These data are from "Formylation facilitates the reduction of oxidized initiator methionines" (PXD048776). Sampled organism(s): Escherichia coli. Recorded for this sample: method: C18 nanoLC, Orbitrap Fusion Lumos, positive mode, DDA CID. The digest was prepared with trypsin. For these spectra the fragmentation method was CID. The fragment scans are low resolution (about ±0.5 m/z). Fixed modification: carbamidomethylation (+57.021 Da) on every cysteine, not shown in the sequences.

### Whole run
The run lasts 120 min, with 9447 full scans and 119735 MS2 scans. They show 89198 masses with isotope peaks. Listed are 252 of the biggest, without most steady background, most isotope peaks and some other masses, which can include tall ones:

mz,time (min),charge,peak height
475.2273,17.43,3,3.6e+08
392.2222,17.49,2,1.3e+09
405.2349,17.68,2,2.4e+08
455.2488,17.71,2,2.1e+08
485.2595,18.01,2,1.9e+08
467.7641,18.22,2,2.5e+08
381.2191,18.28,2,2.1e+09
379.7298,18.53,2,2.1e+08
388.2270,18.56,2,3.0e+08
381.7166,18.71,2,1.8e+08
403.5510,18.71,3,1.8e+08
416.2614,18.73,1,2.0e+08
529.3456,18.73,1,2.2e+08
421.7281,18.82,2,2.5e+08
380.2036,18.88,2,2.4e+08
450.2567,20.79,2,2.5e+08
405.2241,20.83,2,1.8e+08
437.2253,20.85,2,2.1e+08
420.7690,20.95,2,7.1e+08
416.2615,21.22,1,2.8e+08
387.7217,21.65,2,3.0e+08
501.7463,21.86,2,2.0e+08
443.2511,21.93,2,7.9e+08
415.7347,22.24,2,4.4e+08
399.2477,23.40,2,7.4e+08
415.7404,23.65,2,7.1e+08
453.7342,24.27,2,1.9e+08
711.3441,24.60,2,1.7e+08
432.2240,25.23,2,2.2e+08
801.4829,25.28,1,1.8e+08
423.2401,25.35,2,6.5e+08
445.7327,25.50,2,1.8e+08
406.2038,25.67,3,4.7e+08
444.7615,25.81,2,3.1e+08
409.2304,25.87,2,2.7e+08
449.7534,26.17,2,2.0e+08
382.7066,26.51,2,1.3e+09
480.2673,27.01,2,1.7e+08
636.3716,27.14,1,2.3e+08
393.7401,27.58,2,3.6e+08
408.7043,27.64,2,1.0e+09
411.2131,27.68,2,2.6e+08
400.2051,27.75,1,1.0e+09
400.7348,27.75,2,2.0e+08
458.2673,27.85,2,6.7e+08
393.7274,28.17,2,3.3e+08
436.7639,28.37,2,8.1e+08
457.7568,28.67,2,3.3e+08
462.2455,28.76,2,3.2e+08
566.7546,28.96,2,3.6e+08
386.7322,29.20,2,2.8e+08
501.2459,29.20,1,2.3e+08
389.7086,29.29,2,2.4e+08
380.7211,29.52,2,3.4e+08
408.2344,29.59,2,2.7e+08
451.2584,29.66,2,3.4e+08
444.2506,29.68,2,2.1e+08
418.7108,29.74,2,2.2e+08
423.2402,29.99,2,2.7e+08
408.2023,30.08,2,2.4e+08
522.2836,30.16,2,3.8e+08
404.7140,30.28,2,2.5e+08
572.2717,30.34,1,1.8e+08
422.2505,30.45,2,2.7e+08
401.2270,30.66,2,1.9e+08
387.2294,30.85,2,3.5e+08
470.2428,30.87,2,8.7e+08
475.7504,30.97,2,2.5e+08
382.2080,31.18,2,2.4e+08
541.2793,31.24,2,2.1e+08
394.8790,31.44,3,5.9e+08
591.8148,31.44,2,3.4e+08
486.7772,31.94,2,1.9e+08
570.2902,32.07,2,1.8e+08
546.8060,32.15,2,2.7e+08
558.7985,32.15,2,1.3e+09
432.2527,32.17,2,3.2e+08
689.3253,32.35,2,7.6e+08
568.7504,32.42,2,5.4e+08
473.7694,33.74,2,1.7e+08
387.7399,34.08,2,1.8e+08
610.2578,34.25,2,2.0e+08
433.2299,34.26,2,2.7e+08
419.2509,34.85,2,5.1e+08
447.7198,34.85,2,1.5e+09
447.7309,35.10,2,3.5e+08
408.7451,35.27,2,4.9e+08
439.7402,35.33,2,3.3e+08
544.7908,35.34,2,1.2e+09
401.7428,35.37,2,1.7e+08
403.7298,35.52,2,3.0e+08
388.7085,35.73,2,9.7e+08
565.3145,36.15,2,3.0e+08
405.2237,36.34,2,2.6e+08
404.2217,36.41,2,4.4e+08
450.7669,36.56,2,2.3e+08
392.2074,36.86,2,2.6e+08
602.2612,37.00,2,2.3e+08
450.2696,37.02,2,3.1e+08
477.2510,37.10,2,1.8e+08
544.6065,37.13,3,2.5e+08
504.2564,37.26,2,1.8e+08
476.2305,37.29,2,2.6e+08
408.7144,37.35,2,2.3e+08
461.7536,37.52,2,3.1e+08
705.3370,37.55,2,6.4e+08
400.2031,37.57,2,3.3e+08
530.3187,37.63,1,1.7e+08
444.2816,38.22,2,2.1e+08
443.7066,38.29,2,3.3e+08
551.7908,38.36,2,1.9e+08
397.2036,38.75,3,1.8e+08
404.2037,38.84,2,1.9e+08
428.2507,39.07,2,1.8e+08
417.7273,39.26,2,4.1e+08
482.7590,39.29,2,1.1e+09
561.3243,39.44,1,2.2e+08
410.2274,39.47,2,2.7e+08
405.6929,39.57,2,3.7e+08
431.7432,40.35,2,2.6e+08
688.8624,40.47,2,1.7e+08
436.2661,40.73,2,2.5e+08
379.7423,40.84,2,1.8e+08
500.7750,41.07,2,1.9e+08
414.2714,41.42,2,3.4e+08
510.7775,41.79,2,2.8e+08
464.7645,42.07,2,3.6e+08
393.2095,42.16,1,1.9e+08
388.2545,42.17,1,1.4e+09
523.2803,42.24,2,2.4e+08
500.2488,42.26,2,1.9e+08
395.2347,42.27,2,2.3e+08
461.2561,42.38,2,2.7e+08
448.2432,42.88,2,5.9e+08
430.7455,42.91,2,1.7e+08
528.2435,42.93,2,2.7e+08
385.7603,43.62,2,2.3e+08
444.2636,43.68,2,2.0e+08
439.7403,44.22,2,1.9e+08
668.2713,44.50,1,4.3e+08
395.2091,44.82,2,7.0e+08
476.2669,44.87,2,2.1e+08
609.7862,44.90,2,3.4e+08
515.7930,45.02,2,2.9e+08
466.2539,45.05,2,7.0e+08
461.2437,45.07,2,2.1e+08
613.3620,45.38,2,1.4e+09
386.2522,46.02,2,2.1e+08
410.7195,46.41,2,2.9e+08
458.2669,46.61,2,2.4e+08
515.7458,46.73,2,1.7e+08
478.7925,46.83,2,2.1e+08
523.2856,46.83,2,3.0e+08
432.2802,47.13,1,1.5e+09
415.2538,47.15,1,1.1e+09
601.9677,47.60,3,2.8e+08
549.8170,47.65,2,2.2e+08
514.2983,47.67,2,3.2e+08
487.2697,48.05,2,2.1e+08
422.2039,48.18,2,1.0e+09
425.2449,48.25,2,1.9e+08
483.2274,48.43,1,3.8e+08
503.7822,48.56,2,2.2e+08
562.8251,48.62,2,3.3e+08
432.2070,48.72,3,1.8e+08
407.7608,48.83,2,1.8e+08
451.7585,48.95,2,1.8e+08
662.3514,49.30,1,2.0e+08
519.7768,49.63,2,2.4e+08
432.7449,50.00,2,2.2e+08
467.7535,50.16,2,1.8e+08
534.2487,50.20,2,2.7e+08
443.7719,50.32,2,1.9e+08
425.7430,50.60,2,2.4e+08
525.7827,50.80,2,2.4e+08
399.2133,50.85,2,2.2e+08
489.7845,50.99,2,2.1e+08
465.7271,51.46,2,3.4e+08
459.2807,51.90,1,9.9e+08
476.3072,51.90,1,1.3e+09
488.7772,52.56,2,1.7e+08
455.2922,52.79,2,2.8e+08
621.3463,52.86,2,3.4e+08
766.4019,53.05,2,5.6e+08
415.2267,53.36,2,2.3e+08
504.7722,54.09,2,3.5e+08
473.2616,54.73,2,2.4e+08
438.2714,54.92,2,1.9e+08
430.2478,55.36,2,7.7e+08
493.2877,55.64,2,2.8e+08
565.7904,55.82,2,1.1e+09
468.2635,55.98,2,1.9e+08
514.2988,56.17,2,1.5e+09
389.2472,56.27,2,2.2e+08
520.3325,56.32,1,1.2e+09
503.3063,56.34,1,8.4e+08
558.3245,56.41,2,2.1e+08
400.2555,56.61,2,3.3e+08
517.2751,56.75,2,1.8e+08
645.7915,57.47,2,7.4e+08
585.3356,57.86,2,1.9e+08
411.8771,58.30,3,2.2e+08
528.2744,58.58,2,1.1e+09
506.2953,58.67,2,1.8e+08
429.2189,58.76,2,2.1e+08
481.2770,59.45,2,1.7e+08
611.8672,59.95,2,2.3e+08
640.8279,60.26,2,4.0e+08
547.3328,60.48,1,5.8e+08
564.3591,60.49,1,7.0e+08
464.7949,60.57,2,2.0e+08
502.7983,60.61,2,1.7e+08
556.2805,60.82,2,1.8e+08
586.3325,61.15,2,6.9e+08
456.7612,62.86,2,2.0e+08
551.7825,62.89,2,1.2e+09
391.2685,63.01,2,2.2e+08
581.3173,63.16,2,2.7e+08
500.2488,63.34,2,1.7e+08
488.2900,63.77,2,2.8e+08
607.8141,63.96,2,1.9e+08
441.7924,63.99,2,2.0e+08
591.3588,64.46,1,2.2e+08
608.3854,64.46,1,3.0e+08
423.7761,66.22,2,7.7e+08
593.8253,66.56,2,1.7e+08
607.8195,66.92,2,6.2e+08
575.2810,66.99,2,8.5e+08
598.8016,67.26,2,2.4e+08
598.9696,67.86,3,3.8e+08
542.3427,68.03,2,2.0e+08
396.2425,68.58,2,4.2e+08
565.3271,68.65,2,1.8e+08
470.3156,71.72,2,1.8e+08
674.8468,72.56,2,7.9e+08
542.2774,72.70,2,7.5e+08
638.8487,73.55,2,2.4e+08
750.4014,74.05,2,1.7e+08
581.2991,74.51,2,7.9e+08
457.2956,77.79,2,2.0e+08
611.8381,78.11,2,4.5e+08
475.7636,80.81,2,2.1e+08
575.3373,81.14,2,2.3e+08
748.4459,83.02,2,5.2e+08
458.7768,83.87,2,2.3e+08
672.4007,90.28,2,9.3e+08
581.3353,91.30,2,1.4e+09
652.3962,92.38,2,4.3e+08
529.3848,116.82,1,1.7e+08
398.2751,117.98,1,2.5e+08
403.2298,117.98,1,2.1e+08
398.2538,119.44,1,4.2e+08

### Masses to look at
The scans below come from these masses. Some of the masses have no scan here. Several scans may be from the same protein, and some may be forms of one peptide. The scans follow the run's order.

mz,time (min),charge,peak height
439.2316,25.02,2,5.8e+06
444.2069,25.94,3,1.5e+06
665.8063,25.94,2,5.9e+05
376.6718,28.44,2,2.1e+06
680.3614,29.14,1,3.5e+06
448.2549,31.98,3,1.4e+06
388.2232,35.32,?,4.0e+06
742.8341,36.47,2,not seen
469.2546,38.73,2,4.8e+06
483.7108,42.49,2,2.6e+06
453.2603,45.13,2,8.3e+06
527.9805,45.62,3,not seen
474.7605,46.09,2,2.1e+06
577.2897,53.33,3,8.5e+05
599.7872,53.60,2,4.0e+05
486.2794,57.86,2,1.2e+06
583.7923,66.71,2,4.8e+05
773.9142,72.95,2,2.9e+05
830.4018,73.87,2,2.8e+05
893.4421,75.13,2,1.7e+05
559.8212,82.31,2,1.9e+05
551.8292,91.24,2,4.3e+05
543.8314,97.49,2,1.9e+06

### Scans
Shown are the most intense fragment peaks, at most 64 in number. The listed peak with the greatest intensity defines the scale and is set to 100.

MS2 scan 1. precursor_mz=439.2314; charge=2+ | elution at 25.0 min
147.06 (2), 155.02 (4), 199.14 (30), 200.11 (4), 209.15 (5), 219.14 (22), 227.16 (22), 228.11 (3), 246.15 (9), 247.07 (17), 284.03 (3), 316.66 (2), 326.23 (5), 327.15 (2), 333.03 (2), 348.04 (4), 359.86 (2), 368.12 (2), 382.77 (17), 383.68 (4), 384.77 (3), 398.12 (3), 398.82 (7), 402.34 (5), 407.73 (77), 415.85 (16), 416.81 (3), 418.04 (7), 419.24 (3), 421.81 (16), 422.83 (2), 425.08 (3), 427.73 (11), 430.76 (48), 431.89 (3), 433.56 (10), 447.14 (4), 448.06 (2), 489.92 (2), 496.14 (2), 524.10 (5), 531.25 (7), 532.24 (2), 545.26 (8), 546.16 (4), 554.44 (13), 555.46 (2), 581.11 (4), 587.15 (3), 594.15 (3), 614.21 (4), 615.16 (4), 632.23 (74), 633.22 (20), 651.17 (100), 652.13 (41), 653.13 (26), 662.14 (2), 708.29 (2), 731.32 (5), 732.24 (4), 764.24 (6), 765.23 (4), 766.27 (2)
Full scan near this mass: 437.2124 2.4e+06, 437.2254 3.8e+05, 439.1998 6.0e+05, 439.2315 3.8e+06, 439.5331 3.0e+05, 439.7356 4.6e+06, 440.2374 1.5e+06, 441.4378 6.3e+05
Peaks accounted for: {"y2 +AR": 246.15, "y3 +S": 333.03, "y4 +N": 447.14, "y5 +M[Oxidation]": 594.15, "y6 +G": 651.17, "y7 +L": 764.24, "y7^2": 382.77, "b2 +IL": 227.16, "b3 +G": 284.03, "b5 +M[Oxidation]N": 545.26, "b6 +S": 632.23, "b2-H2O": 209.15, "b6-H2O": 614.21, "a2": 199.14, "y4 iso1": 448.06, "b6 iso1": 633.22, "y6 iso1": 652.13, "y7 iso1": 765.23}
Potential peptides:
- ILGM[Oxidation]NSAR: very high

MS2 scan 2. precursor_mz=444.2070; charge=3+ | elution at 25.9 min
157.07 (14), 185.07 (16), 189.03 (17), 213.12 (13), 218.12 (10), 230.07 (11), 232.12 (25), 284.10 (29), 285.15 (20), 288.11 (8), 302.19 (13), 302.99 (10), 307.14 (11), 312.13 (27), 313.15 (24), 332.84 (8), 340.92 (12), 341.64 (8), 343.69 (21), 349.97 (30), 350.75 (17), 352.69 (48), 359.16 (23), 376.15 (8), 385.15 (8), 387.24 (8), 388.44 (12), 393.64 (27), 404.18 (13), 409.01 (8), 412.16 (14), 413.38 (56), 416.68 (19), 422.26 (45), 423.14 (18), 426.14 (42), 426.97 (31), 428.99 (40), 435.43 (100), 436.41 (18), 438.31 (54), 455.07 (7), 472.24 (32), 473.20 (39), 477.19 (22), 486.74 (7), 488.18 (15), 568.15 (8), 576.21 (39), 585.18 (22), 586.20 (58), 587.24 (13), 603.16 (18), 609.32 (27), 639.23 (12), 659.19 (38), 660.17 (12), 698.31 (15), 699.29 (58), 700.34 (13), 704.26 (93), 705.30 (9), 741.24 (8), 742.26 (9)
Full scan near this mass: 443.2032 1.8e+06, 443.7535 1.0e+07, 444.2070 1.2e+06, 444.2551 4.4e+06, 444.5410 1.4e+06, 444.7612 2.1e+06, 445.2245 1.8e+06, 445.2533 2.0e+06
Peaks accounted for: {"y2 +LR": 288.11, "y3 +A": 359.16, "y4 +E": 488.18, "y5 +D": 603.16, "y11^2": 609.32, "b4": 455.07, "b8^2": 422.26, "b9^2 +E": 486.74, "y1-H2O": 157.07, "precursor-H2O^3": 438.31}
Potential peptides:
- LGM[Oxidation]HDASDEALR: very high

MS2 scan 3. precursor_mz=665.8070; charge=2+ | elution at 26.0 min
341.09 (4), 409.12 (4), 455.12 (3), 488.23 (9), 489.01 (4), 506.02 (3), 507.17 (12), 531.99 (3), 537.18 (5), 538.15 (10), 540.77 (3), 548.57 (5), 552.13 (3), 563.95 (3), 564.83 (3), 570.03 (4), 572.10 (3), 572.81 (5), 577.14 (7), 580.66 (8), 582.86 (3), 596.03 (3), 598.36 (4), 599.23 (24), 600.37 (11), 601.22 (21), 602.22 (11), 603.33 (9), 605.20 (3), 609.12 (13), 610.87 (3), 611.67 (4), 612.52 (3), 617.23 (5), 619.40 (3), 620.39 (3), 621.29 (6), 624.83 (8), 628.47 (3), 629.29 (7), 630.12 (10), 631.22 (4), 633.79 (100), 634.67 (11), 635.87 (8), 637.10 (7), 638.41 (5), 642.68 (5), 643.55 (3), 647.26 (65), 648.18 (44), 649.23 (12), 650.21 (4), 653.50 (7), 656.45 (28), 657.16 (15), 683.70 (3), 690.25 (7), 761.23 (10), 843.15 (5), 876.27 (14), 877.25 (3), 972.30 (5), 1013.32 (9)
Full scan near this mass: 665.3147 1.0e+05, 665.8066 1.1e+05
Same neutral mass as scan 2, in a different charge state and at about the same time. Recurring here: that scan's b4, y4 and y11^2.
Peaks accounted for: {"y4": 488.23, "y6 +SD": 690.25, "y7 +A": 761.23, "y8 +D": 876.27, "y9 +H": 1013.32, "y9^2": 507.17, "y10^2 +M[Oxidation]": 580.66, "y11^2 +G": 609.12, "b4": 455.12, "b5 +D": 570.03, "b8 +ASD": 843.15, "b9 +E": 972.30, "y3-H2O": 341.09, "b5-H2O": 552.13, "y8 iso1": 877.25}
Potential peptides:
- LGM[Oxidation]HDASDEALR: very high

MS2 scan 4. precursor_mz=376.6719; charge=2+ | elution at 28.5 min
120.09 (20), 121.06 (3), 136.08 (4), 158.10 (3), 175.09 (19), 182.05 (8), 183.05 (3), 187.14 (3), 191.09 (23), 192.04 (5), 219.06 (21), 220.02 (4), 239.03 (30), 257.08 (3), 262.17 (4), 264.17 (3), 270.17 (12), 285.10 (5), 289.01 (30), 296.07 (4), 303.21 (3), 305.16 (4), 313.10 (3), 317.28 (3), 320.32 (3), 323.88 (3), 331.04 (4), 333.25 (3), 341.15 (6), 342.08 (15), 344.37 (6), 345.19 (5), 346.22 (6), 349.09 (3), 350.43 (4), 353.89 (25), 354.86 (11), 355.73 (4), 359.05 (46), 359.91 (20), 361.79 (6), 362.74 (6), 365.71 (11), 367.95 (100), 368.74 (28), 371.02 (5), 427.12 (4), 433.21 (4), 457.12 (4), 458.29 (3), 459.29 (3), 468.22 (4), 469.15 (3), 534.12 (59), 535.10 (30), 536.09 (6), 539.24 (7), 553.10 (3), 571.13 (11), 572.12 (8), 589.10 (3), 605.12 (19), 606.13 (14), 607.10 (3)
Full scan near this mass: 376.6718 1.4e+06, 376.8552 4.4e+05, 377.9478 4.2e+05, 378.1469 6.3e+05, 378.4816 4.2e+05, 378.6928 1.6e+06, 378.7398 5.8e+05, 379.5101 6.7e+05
Peaks accounted for: {"y1 +Y": 182.05, "y2 +G": 239.03, "y3 +G": 296.07, "y5 +TH": 534.12, "y6 +A": 605.12, "b2 +FA": 219.06, "b4 +TH": 457.12, "b6 +GG": 571.13, "a2": 191.09, "precursor-H2O^2": 367.95, "Imm-Y": 136.08}
Potential peptides:
- FATHGGY: very high

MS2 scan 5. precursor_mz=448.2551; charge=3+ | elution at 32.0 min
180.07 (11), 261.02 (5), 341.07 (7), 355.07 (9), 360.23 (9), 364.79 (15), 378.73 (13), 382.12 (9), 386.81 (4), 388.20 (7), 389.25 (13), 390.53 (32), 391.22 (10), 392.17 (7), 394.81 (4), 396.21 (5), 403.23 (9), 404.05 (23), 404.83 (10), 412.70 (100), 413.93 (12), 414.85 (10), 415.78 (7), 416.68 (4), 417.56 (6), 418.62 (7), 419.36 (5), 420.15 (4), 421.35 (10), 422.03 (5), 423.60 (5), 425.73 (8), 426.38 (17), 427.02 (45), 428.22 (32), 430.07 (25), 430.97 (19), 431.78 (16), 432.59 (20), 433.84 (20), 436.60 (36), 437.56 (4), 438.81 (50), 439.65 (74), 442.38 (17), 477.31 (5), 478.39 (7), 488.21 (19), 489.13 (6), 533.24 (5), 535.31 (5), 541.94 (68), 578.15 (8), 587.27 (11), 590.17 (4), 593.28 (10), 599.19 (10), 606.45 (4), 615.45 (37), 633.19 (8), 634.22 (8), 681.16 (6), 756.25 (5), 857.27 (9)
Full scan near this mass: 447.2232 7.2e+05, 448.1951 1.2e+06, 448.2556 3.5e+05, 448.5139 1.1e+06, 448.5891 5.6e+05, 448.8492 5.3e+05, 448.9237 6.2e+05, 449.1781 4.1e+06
Peaks accounted for: {"y4": 389.25, "y5 +V": 488.21, "y6 +V": 587.27, "y9^2 +RPI": 477.31, "y10^2 +E": 541.94, "y11^2 +M[Oxidation]": 615.45, "b2 +LM[Oxidation]": 261.02, "b6": 756.25, "b6^2": 378.73, "b11^2": 599.19, "precursor-H2O^3": 442.38, "y5 iso1": 489.13}
Potential peptides:
- LM[Oxidation]ERPIVVANGK: very high

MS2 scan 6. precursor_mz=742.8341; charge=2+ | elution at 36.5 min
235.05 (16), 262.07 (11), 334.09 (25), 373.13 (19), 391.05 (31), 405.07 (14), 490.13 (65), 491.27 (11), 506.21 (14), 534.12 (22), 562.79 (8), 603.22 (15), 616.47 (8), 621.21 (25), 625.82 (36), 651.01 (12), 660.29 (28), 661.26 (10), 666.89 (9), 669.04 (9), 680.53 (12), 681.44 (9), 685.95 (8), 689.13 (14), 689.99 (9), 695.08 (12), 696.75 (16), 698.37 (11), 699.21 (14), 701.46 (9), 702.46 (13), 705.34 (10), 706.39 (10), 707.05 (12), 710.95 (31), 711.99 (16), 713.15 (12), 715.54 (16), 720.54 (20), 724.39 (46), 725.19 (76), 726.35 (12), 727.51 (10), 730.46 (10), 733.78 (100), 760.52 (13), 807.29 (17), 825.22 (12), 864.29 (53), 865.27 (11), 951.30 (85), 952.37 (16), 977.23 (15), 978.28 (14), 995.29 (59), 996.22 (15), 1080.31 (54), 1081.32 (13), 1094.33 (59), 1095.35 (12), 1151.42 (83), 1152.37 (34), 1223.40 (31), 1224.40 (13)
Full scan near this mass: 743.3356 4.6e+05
Peaks accounted for: {"y2 +DK": 262.07, "y3 +E": 391.05, "y4 +V": 490.13, "y5 +I": 603.22, "y6 +G": 660.29, "y7 +M[Oxidation]": 807.29, "y8 +G": 864.29, "y9 +S": 951.30, "y10 +E": 1080.31, "y11 +A": 1151.42, "y12^2 +V": 625.82, "b2 +M[Dioxidation]A": 235.05, "b3 +V": 334.09, "b4 +A": 405.07, "b5 +E": 534.12, "b6 +S": 621.21, "b8 +GM[Oxidation]": 825.22, "b10 +GI": 995.29, "b11 +V": 1094.33, "b12 +E": 1223.40, "b10-H2O": 977.23, "a5": 506.21, "precursor-H2O^2": 733.78, "y4 iso1": 491.27, "y6 iso1": 661.26, "y8 iso1": 865.27, "y9 iso1": 952.37, "b10 iso1": 996.22, "y10 iso1": 1081.32, "b11 iso1": 1095.35, "y11 iso1": 1152.37, "b12 iso1": 1224.40}
Potential peptides:
- M[Dioxidation]AVAESGM[Oxidation]GIVEDK: high

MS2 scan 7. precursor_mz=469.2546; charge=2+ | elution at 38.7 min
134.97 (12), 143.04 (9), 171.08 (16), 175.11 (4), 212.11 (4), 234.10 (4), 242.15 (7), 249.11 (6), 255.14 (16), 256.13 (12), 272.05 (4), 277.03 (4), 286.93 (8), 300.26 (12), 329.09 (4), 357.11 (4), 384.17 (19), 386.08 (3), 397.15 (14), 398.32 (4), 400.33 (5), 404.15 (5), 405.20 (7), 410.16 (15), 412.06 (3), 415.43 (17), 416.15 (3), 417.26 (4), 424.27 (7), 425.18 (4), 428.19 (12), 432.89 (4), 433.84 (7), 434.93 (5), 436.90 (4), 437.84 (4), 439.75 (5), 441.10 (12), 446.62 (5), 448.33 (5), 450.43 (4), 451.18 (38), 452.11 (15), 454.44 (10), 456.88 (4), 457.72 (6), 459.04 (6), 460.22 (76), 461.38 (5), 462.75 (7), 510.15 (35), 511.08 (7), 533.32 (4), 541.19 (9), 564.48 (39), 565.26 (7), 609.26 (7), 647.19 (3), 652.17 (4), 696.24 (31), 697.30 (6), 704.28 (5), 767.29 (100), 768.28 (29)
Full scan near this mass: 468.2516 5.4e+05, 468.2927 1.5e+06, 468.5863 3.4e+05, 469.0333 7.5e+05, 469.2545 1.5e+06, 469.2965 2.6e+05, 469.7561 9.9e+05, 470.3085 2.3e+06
Peaks accounted for: {"y2 +SK": 234.10, "y3 +M[Dioxidation]": 397.15, "y4 +L": 510.15, "y5 +V": 609.26, "y6 +S": 696.24, "y7 +A": 767.29, "y7^2": 384.17, "b2 +AV": 171.08, "b3 +A": 242.15, "b4 +S": 329.09, "b5 +V": 428.19, "b6 +L": 541.19, "b7 +M[Dioxidation]": 704.28, "b5-H2O": 410.16, "a2": 143.04, "precursor-H2O^2": 460.22, "y3 iso1": 398.32, "y4 iso1": 511.08, "y6 iso1": 697.30, "y7 iso1": 768.28}
Potential peptides:
- AVASVLM[Dioxidation]SK: high

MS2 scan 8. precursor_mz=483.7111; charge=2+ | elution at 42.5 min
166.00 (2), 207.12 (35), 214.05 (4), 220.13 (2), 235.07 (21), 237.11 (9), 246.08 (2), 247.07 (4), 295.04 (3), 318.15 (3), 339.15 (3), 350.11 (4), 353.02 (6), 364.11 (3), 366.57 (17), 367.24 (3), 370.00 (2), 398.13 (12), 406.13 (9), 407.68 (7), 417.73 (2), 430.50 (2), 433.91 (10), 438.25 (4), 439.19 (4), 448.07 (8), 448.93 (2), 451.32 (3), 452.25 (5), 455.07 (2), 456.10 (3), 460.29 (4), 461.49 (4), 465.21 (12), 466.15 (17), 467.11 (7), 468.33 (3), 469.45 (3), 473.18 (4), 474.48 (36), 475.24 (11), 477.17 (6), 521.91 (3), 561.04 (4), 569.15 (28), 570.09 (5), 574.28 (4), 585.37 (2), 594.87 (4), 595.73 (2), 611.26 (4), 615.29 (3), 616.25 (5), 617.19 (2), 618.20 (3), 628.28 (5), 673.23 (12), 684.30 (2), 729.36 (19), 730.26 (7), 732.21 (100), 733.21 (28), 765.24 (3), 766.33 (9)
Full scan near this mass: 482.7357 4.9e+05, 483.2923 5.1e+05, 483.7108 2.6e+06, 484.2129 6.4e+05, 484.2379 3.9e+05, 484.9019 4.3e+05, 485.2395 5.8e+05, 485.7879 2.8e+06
Peaks accounted for: {"y2 +AR": 246.08, "y3 +C": 406.13, "y4 +Y": 569.15, "y5 +Y": 732.21, "y5^2": 366.57, "b2 +SF": 235.07, "b3 +Y": 398.13, "a2": 207.12, "precursor-H2O^2": 474.48, "y4 iso1": 570.09, "y5 iso1": 733.21}
Potential peptides:
- SFYYCAR: high

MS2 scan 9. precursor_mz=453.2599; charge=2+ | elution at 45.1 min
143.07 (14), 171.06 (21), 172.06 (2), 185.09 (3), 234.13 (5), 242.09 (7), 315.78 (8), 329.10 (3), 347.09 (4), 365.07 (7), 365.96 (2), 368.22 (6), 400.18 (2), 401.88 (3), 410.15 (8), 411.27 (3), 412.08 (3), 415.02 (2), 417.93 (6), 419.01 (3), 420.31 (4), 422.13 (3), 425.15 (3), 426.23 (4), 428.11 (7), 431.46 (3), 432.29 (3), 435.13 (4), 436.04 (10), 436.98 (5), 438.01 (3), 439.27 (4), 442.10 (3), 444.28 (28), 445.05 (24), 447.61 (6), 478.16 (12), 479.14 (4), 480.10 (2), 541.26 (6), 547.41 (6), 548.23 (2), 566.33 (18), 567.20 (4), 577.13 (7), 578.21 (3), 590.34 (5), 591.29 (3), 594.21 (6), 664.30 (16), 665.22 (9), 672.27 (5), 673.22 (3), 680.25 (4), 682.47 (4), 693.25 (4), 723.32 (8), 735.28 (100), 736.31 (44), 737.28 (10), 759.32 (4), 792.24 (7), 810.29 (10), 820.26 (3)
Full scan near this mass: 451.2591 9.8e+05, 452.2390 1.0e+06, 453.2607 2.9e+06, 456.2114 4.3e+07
Compared with scan 7, this peptide measures about 31.99 Da lighter. Recurring here: that scan's b2, b3, b4, b5, b6 and y2. Moved by the same mass: that scan's b7 to 672.27, y3 to 365.07, y4 to 478.16, y6 to 664.30, y7 to 735.28.
Peaks accounted for: {"y2 +SK": 234.13, "y3 +M": 365.07, "y4 +L": 478.16, "y6 +SV": 664.30, "y7 +A": 735.28, "b2 +AV": 171.06, "b3 +A": 242.09, "b4 +S": 329.10, "b5 +V": 428.11, "b6 +L": 541.26, "b7 +M": 672.27, "b8 +S": 759.32, "y3-H2O": 347.09, "b5-H2O": 410.15, "a2": 143.07, "a5": 400.18, "precursor-H2O^2": 444.28, "y3 iso1": 365.96, "b5-H2O iso1": 411.27, "y4 iso1": 479.14, "y6 iso1": 665.22, "b7 iso1": 673.22, "y7 iso1": 736.31}
Potential peptides:
- AVASVLMSK: very high

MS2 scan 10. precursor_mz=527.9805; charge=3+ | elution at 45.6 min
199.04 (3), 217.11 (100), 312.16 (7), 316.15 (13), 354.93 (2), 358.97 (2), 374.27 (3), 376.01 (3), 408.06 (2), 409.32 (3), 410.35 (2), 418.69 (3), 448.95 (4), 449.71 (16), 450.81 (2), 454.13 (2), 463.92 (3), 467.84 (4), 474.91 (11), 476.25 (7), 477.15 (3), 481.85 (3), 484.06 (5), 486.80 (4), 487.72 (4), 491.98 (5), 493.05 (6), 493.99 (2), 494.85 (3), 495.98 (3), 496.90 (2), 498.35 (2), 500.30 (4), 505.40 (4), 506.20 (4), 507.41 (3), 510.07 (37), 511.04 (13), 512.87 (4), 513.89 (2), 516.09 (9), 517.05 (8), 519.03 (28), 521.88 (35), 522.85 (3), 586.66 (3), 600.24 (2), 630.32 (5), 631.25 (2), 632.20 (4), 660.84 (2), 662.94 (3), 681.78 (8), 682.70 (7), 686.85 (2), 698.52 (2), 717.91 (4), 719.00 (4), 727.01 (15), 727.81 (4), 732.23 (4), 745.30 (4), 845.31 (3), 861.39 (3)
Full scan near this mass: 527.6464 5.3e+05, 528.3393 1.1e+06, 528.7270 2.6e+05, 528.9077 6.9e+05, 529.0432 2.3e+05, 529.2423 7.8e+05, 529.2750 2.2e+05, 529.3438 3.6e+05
Peaks accounted for: {"y5": 630.32, "y5^2": 316.15, "y6 +D": 745.30, "y12^2": 727.01, "b4": 510.07, "precursor-H2O^3": 521.88, "b4 iso1": 511.04, "y5 iso1": 631.25}
Potential peptides:
- KQRPVNLDLQTIR at M+1: very high

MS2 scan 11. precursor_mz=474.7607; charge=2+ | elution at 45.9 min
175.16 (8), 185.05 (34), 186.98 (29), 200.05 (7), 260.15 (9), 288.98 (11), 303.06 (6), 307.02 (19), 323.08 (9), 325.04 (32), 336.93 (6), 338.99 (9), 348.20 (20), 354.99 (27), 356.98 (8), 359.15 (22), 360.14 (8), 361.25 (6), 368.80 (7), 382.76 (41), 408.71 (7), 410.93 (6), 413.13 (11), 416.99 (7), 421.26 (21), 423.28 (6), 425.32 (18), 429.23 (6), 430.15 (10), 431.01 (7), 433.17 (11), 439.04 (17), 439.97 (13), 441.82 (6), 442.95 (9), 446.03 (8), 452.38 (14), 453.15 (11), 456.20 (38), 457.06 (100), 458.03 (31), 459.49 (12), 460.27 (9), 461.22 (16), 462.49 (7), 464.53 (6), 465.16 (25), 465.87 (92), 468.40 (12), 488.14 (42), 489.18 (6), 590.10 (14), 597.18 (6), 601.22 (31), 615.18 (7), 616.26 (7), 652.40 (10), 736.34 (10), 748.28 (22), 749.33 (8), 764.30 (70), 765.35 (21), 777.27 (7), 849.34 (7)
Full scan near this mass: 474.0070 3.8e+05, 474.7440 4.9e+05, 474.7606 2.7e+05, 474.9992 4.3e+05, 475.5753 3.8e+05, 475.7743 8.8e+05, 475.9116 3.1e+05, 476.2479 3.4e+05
Peaks accounted for: {"y1 +R": 175.16, "y3 +SP": 359.15, "y4 +E": 488.14, "y5 +L": 601.22, "y6 +Y": 764.30, "y6^2": 382.76, "b2 +LA": 185.05, "b3 +Y": 348.20, "b4 +L": 461.22, "b5 +E": 590.10, "a4": 433.17, "precursor-H2O^2": 465.87, "y4 iso1": 489.18, "y6 iso1": 765.35}
Potential peptides:
- LAYLESPR: very high

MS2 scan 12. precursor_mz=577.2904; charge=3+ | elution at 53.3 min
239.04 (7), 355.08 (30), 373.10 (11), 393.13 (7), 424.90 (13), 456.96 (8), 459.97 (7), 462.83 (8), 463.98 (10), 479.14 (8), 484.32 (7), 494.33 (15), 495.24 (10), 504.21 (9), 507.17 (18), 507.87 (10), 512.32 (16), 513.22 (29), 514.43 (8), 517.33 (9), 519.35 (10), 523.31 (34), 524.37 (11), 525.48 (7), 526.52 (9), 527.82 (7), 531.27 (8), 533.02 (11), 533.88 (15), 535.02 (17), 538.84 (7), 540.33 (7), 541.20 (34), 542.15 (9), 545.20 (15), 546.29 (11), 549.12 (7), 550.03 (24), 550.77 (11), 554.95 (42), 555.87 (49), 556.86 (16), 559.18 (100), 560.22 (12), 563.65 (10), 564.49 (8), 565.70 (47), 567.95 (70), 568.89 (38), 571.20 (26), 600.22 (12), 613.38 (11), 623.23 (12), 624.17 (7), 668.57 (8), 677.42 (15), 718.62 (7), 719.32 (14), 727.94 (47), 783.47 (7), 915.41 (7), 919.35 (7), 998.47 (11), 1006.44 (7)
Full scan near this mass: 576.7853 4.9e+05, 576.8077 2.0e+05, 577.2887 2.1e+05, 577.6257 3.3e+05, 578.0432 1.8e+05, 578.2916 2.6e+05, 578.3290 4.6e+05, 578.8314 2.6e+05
Peaks accounted for: {"y5": 600.22, "y8^2 +FEH": 507.17, "y9^2 +L": 563.65, "y10^2 +V": 613.38, "y11^2 +Q": 677.42, "b9^2": 565.70, "y3-NH3": 373.10, "y9-H2O^2": 554.95, "y12^2 or b12^2": 727.94}
Potential peptides:
- M[Oxidation]QTQVLFEHPLNEK: high

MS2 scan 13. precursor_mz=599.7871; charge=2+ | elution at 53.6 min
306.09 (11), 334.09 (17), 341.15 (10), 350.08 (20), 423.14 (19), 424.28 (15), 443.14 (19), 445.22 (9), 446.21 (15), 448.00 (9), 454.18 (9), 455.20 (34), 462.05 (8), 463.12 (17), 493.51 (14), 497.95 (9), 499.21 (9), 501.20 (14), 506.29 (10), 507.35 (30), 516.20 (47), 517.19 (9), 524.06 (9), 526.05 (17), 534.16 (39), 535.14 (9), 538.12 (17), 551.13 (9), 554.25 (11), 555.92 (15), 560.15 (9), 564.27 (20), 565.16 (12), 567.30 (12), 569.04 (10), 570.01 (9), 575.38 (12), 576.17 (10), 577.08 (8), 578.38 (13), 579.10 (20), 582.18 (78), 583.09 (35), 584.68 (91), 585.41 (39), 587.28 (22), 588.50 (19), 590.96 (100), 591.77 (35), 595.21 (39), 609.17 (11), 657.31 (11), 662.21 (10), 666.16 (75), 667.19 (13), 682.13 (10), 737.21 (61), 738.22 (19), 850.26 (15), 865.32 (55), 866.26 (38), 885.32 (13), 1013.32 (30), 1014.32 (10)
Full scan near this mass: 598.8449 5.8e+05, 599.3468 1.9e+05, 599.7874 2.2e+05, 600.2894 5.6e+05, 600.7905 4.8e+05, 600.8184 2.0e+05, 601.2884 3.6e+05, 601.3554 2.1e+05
Peaks accounted for: {"y4": 446.21, "y5 +M[Dioxidation]": 609.17, "y6 +Q": 737.21, "y7 +Q": 865.32, "b2 +FW": 334.09, "b3 +Q": 462.05, "b3-NH3": 445.22, "a2": 306.09, "precursor-H2O^2": 590.96, "y6 iso1": 738.22, "y7 iso1": 866.26}
Potential peptides:
- FWQQM[Dioxidation]GLTR: high

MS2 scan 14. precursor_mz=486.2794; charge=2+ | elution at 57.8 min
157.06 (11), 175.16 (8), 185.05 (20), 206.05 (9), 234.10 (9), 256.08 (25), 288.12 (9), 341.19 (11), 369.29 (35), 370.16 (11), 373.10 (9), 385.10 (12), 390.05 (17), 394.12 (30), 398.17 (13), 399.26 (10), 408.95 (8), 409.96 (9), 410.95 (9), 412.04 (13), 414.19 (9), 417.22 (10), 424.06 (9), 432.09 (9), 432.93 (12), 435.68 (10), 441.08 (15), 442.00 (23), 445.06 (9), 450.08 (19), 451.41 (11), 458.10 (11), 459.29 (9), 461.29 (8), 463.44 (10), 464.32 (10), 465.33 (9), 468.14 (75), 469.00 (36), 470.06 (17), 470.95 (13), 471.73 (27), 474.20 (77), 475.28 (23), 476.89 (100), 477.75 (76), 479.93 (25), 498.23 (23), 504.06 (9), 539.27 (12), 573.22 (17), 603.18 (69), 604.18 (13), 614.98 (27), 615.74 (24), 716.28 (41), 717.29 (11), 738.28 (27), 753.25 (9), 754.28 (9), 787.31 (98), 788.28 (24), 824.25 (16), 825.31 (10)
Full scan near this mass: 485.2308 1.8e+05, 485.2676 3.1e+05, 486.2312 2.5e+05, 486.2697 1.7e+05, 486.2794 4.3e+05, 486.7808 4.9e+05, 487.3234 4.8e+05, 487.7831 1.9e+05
Peaks accounted for: {"y1 +R": 175.16, "y2 +L": 288.12, "y3 +E": 417.22, "y4 +G": 474.20, "y5 +E": 603.18, "y6 +L": 716.28, "y7 +A": 787.31, "y7^2": 394.12, "b2 +AL": 185.05, "b3 +A": 256.08, "b4 +L": 369.29, "b5 +E": 498.23, "a2 or y1-H2O": 157.06, "precursor-H2O^2": 476.89, "b4 iso1": 370.16, "y4 iso1": 475.28, "y5 iso1": 604.18, "y6 iso1": 717.29, "y7 iso1": 788.28}
Potential peptides:
- ALALEGELR: very high

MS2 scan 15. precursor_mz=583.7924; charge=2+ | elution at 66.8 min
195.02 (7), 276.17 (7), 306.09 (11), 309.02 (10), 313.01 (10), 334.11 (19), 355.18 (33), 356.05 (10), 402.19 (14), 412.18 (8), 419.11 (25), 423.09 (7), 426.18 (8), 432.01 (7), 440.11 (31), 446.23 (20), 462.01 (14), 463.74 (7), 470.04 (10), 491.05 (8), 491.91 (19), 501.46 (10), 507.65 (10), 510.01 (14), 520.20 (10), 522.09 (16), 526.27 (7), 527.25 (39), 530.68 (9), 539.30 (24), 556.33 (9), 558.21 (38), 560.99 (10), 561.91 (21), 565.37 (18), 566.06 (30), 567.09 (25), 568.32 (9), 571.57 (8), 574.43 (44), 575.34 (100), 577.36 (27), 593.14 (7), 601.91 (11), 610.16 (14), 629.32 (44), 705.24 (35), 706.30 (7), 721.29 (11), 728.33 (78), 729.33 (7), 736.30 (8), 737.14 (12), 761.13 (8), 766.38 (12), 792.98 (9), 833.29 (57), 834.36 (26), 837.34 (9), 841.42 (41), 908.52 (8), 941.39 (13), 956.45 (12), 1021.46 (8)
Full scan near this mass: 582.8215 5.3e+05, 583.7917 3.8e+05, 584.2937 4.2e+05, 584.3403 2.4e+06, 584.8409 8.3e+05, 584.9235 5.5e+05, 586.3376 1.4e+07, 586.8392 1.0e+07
Relative to scan 13, this peptide measures about 31.99 Da lighter. Recurring here: scan 13's b2, b3 and y4. Moved by the same mass: scan 13's y5 to 577.36, y6 to 705.24, y7 to 833.29.
Peaks accounted for: {"y2 +TR": 276.17, "y4 +GL": 446.23, "y5 +M": 577.36, "y6 +Q": 705.24, "y7 +Q": 833.29, "b2 +FW": 334.11, "b3 +Q": 462.01, "b5 +QM": 721.29, "a2": 306.09, "precursor-H2O^2": 574.43, "y6 iso1": 706.30, "y7 iso1": 834.36}
Potential peptides:
- FWQQMGLTR: very high

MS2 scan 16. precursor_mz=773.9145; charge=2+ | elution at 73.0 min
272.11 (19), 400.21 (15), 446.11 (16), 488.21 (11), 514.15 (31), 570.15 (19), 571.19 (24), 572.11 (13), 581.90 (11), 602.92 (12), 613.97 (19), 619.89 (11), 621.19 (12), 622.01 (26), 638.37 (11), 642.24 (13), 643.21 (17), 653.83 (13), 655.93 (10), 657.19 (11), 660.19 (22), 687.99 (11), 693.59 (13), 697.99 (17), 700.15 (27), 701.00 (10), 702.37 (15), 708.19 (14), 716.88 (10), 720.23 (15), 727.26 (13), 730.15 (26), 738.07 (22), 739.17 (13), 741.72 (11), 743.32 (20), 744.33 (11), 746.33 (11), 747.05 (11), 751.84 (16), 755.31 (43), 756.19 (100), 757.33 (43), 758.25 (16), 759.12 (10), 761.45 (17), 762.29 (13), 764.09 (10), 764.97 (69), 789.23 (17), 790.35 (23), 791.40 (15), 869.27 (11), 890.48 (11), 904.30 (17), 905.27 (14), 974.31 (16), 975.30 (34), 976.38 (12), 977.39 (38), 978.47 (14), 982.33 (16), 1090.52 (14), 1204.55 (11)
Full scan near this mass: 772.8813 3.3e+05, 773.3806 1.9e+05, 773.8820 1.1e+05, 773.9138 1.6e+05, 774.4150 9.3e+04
Peaks accounted for: {"y3 +KPR": 400.21, "y5 +LF": 660.19, "y6 +T": 761.45, "y7 +E": 890.48, "y8 +S": 977.39, "y9 +L": 1090.52, "y10 +N": 1204.55, "y10^2": 602.92, "y12^2 +QA": 702.37, "b5": 570.15, "b6 +S": 657.19, "y5-H2O": 642.24, "y6-H2O": 743.32, "b8-H2O": 869.27, "b9-H2O": 982.33, "y2 or b2": 272.11, "y11^2 or b11^2": 638.37, "precursor-H2O^2": 764.97, "y6-H2O iso1": 744.33, "y8 iso1": 978.47}
Potential peptides:
- [Acetyl]-TQANLSETLFKPR: very high

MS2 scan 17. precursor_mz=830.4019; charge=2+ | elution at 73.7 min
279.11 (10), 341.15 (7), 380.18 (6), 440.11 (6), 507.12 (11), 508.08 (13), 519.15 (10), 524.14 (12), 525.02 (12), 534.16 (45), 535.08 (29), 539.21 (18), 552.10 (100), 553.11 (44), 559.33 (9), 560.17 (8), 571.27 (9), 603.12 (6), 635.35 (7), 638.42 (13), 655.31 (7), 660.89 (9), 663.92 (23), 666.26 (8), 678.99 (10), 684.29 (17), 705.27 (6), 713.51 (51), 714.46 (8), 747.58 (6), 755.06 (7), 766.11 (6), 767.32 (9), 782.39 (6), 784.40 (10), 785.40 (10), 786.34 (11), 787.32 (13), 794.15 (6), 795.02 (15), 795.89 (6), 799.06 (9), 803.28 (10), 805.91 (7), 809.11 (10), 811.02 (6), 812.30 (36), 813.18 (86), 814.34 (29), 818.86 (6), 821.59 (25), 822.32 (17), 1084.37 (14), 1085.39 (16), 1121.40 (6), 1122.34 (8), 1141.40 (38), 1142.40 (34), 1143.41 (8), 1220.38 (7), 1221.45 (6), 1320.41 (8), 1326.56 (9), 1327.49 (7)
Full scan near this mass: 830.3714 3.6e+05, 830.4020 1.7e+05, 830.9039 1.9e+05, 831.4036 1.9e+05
Peaks accounted for: {"y3 +NAH": 341.15, "y4 +V": 440.11, "y5 +V": 539.21, "y6 +V": 638.42, "y9 +PM[Oxidation]W[Oxidation]": 1084.37, "y10 +G": 1141.40, "y10^2": 571.27, "y11^2 +Q": 635.35, "y12 +G": 1326.56, "y12^2": 663.92, "y13^2 +V": 713.51, "b5": 519.15, "b10": 1121.40, "b11 +V": 1220.38, "b6-NH3": 559.33, "b7-H2O": 655.31, "b8-NH3": 803.28, "precursor-H2O^2": 821.59, "y10 iso1": 1142.40, "b11 iso1": 1221.45, "y12 iso1": 1327.49}
Potential peptides:
- YAVGQGPM[Oxidation]W[Oxidation]VVVNAH: moderate

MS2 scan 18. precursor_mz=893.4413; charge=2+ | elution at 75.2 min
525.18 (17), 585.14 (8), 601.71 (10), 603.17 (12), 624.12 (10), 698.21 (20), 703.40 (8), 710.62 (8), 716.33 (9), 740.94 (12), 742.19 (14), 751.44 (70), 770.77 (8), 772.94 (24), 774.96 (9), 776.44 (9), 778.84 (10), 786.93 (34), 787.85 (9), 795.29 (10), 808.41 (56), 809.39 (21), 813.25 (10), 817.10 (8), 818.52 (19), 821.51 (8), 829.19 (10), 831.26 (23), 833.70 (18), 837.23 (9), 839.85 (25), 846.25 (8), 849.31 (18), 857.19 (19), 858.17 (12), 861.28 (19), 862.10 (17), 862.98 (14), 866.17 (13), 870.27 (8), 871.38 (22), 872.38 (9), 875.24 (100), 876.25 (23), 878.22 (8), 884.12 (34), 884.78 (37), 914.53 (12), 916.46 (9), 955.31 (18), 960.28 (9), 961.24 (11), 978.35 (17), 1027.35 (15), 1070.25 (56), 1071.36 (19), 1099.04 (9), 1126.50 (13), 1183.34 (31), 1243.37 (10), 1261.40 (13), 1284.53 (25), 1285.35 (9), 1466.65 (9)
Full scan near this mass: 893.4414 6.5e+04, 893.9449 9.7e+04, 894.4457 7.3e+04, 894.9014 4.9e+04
Peaks accounted for: {"y5": 525.18, "y6 +V": 624.12, "y9 +M[Oxidation]PS": 955.31, "y10 +D": 1070.25, "y11 +I": 1183.34, "y12 +T": 1284.53, "y14^2 +M[Oxidation]L": 772.94, "b6": 603.17, "b7 +I": 716.33, "b8 +D": 831.26, "b9 +M[Oxidation]": 978.35, "b12 +PSV": 1261.40, "b6-H2O": 585.14, "b7-H2O": 698.21, "b8-H2O": 813.25, "b9-H2O": 960.28, "y8 or y15^2": 808.41, "precursor-H2O^2": 884.78, "y10 iso1": 1071.36, "y12 iso1": 1285.35}
Potential peptides:
- GIAM[Oxidation]LTIDM[Oxidation]PSVGFSSK: very high

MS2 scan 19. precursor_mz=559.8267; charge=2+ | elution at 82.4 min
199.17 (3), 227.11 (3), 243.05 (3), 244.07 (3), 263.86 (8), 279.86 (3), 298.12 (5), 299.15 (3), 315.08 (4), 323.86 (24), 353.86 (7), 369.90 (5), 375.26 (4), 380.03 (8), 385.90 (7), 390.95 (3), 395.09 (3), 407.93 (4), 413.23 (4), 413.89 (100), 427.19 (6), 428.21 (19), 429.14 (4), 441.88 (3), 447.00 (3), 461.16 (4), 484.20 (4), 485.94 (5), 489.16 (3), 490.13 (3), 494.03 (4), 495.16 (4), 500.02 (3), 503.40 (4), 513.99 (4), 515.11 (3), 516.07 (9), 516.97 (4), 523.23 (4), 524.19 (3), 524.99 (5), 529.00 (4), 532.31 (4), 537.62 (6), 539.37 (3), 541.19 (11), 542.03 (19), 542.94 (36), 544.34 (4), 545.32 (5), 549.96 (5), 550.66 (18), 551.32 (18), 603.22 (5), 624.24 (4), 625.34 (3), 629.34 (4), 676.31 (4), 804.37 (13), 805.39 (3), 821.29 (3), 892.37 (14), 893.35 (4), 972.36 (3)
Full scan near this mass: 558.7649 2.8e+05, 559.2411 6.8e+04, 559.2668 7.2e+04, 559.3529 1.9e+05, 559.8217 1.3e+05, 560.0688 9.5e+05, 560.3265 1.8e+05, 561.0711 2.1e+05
Peaks accounted for: {"y4": 490.13, "y5 +L": 603.22, "y6 +W[Dioxidation]": 821.29, "y7 +A": 892.37, "b2 +LL": 227.11, "b3 +A": 298.12, "b4 +W[Dioxidation]": 516.07, "b5 +L": 629.34, "b8 +ETL": 972.36, "y2-NH3": 243.05, "y6-NH3": 804.37, "a2": 199.17, "precursor-H2O^2": 550.66, "b4 iso1": 516.97, "y6-NH3 iso1": 805.39, "y7 iso1": 893.35}
Potential peptides:
- LLAW[Dioxidation]LETLK: high

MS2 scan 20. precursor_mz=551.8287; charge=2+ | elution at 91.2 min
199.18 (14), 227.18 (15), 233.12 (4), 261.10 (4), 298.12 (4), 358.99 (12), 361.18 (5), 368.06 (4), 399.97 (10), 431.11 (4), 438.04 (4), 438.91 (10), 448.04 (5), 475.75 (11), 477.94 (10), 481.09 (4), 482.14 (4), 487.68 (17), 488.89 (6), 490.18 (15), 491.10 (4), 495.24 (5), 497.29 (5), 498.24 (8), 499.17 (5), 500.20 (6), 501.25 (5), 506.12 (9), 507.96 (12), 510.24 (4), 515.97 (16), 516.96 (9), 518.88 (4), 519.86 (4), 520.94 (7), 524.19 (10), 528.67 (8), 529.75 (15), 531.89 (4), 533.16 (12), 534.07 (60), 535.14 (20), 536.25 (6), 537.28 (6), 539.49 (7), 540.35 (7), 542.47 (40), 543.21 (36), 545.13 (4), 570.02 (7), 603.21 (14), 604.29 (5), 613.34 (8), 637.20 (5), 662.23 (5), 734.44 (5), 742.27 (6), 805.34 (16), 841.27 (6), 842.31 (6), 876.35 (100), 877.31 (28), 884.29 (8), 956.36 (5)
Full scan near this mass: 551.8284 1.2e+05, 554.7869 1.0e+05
Against scan 19, the neutral mass is about 16.00 Da lighter. Recurring here: scan 19's b2, b3, y4 and y5. Moved by the same mass: that scan's b4 to 500.20, b5 to 613.34, b8 to 956.36, y6 to 805.34, y7 to 876.35.
Peaks accounted for: {"y3 +TLK": 361.18, "y4 +E": 490.18, "y5 +L": 603.21, "y6 +W[Oxidation]": 805.34, "y7 +A": 876.35, "y7^2": 438.91, "y8^2 +L": 495.24, "b2 +LL": 227.18, "b3 +A": 298.12, "b4 +W[Oxidation]": 500.20, "b5 +L": 613.34, "b6 +E": 742.27, "b8 +TL": 956.36, "a2": 199.18, "precursor-H2O^2": 542.47, "y4 iso1": 491.10, "y5 iso1": 604.29, "y7 iso1": 877.31}
Potential peptides:
- LLAW[Oxidation]LETLK: high

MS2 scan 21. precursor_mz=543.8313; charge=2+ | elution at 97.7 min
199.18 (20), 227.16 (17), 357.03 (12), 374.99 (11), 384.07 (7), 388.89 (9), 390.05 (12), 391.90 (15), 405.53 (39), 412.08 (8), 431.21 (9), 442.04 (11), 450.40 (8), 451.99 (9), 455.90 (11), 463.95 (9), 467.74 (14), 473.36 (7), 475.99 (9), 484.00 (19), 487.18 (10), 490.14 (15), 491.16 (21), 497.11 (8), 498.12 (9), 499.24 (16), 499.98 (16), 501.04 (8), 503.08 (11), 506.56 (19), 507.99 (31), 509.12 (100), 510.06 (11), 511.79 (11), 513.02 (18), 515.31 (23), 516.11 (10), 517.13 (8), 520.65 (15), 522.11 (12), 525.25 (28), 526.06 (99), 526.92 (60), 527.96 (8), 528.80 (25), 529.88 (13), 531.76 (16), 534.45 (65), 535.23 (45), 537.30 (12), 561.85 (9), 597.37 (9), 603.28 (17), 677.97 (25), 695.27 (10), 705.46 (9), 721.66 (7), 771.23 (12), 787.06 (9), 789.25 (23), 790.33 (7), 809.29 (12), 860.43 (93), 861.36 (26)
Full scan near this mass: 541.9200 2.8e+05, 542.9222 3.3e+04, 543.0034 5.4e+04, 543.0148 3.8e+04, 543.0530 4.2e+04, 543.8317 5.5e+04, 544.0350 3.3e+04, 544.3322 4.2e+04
Compared with scan 20, this peptide measures about 15.99 Da lighter. Recurring here: that scan's b2, y4 and y5. Shifted by that mass: scan 20's b5 to 597.37, y6 to 789.25, y7 to 860.43.
Peaks accounted for: {"y4": 490.14, "y5 +L": 603.28, "y6 +W": 789.25, "y7 +A": 860.43, "b2 +LL": 227.16, "b5 +AWL": 597.37, "y4-NH3": 473.36, "b7-H2O": 809.29, "a2": 199.18, "precursor-H2O^2": 534.45, "y6 iso1": 790.33, "y7 iso1": 861.36}
Potential peptides:
- LLAWLETLK: very high

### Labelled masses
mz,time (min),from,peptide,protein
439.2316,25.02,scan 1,ILGM[Oxidation]NSAR,yfgD
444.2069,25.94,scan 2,LGM[Oxidation]HDASDEALR,frsA
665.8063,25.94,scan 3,LGM[Oxidation]HDASDEALR,frsA
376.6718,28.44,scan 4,FATHGGY,adhE
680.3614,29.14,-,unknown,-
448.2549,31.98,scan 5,LM[Oxidation]ERPIVVANGK,yfgD
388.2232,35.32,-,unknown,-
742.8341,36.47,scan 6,M[Dioxidation]AVAESGM[Oxidation]GIVEDK,adhE
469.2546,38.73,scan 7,AVASVLM[Dioxidation]SK,adhE
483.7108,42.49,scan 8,SFYYCAR,trhP
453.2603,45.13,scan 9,AVASVLMSK,adhE
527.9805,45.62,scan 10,KQRPVNLDLQTIR at M+1,sdhC
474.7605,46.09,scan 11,LAYLESPR,frsA
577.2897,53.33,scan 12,M[Oxidation]QTQVLFEHPLNEK,zapD
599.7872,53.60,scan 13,FWQQM[Dioxidation]GLTR,trhP
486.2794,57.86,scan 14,ALALEGELR,fadM
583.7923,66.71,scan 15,FWQQMGLTR,trhP
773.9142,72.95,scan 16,[Acetyl]-TQANLSETLFKPR,frsA
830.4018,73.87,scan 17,YAVGQGPM[Oxidation]W[Oxidation]VVVNAH (uncertain),"pgl, if the peptide is right"
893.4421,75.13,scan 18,GIAM[Oxidation]LTIDM[Oxidation]PSVGFSSK,frsA
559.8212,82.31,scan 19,LLAW[Dioxidation]LETLK,adhE
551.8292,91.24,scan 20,LLAW[Oxidation]LETLK,adhE
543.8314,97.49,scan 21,LLAWLETLK,adhE

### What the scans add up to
- Scans 1 and 5: 2 peptides of Uncharacterized protein YfgD (yfgD, P76569). These scans cover residues 51-58 and 93-104 of its 119 residues.
- Scans 2, 3, 11, 16 and 18: 4 peptides of Esterase FrsA (frsA, P04335). These scans cover residues 2-14, 222-238, 282-289 and 325-336 of its 414 residues.
- Scans 4, 6, 7, 9, 19, 20 and 21: 4 peptides of Bifunctional aldehyde-alcohol dehydrogenase AdhE (adhE, P0A9Q8). These scans cover residues 52-65, 230-238, 266-272 and 798-806 of its 891 residues.
- Scans 8, 13 and 15: 2 peptides of tRNA hydroxylation protein P (trhP, P76403). These scans cover residues 129-137 and 294-300 of its 453 residues.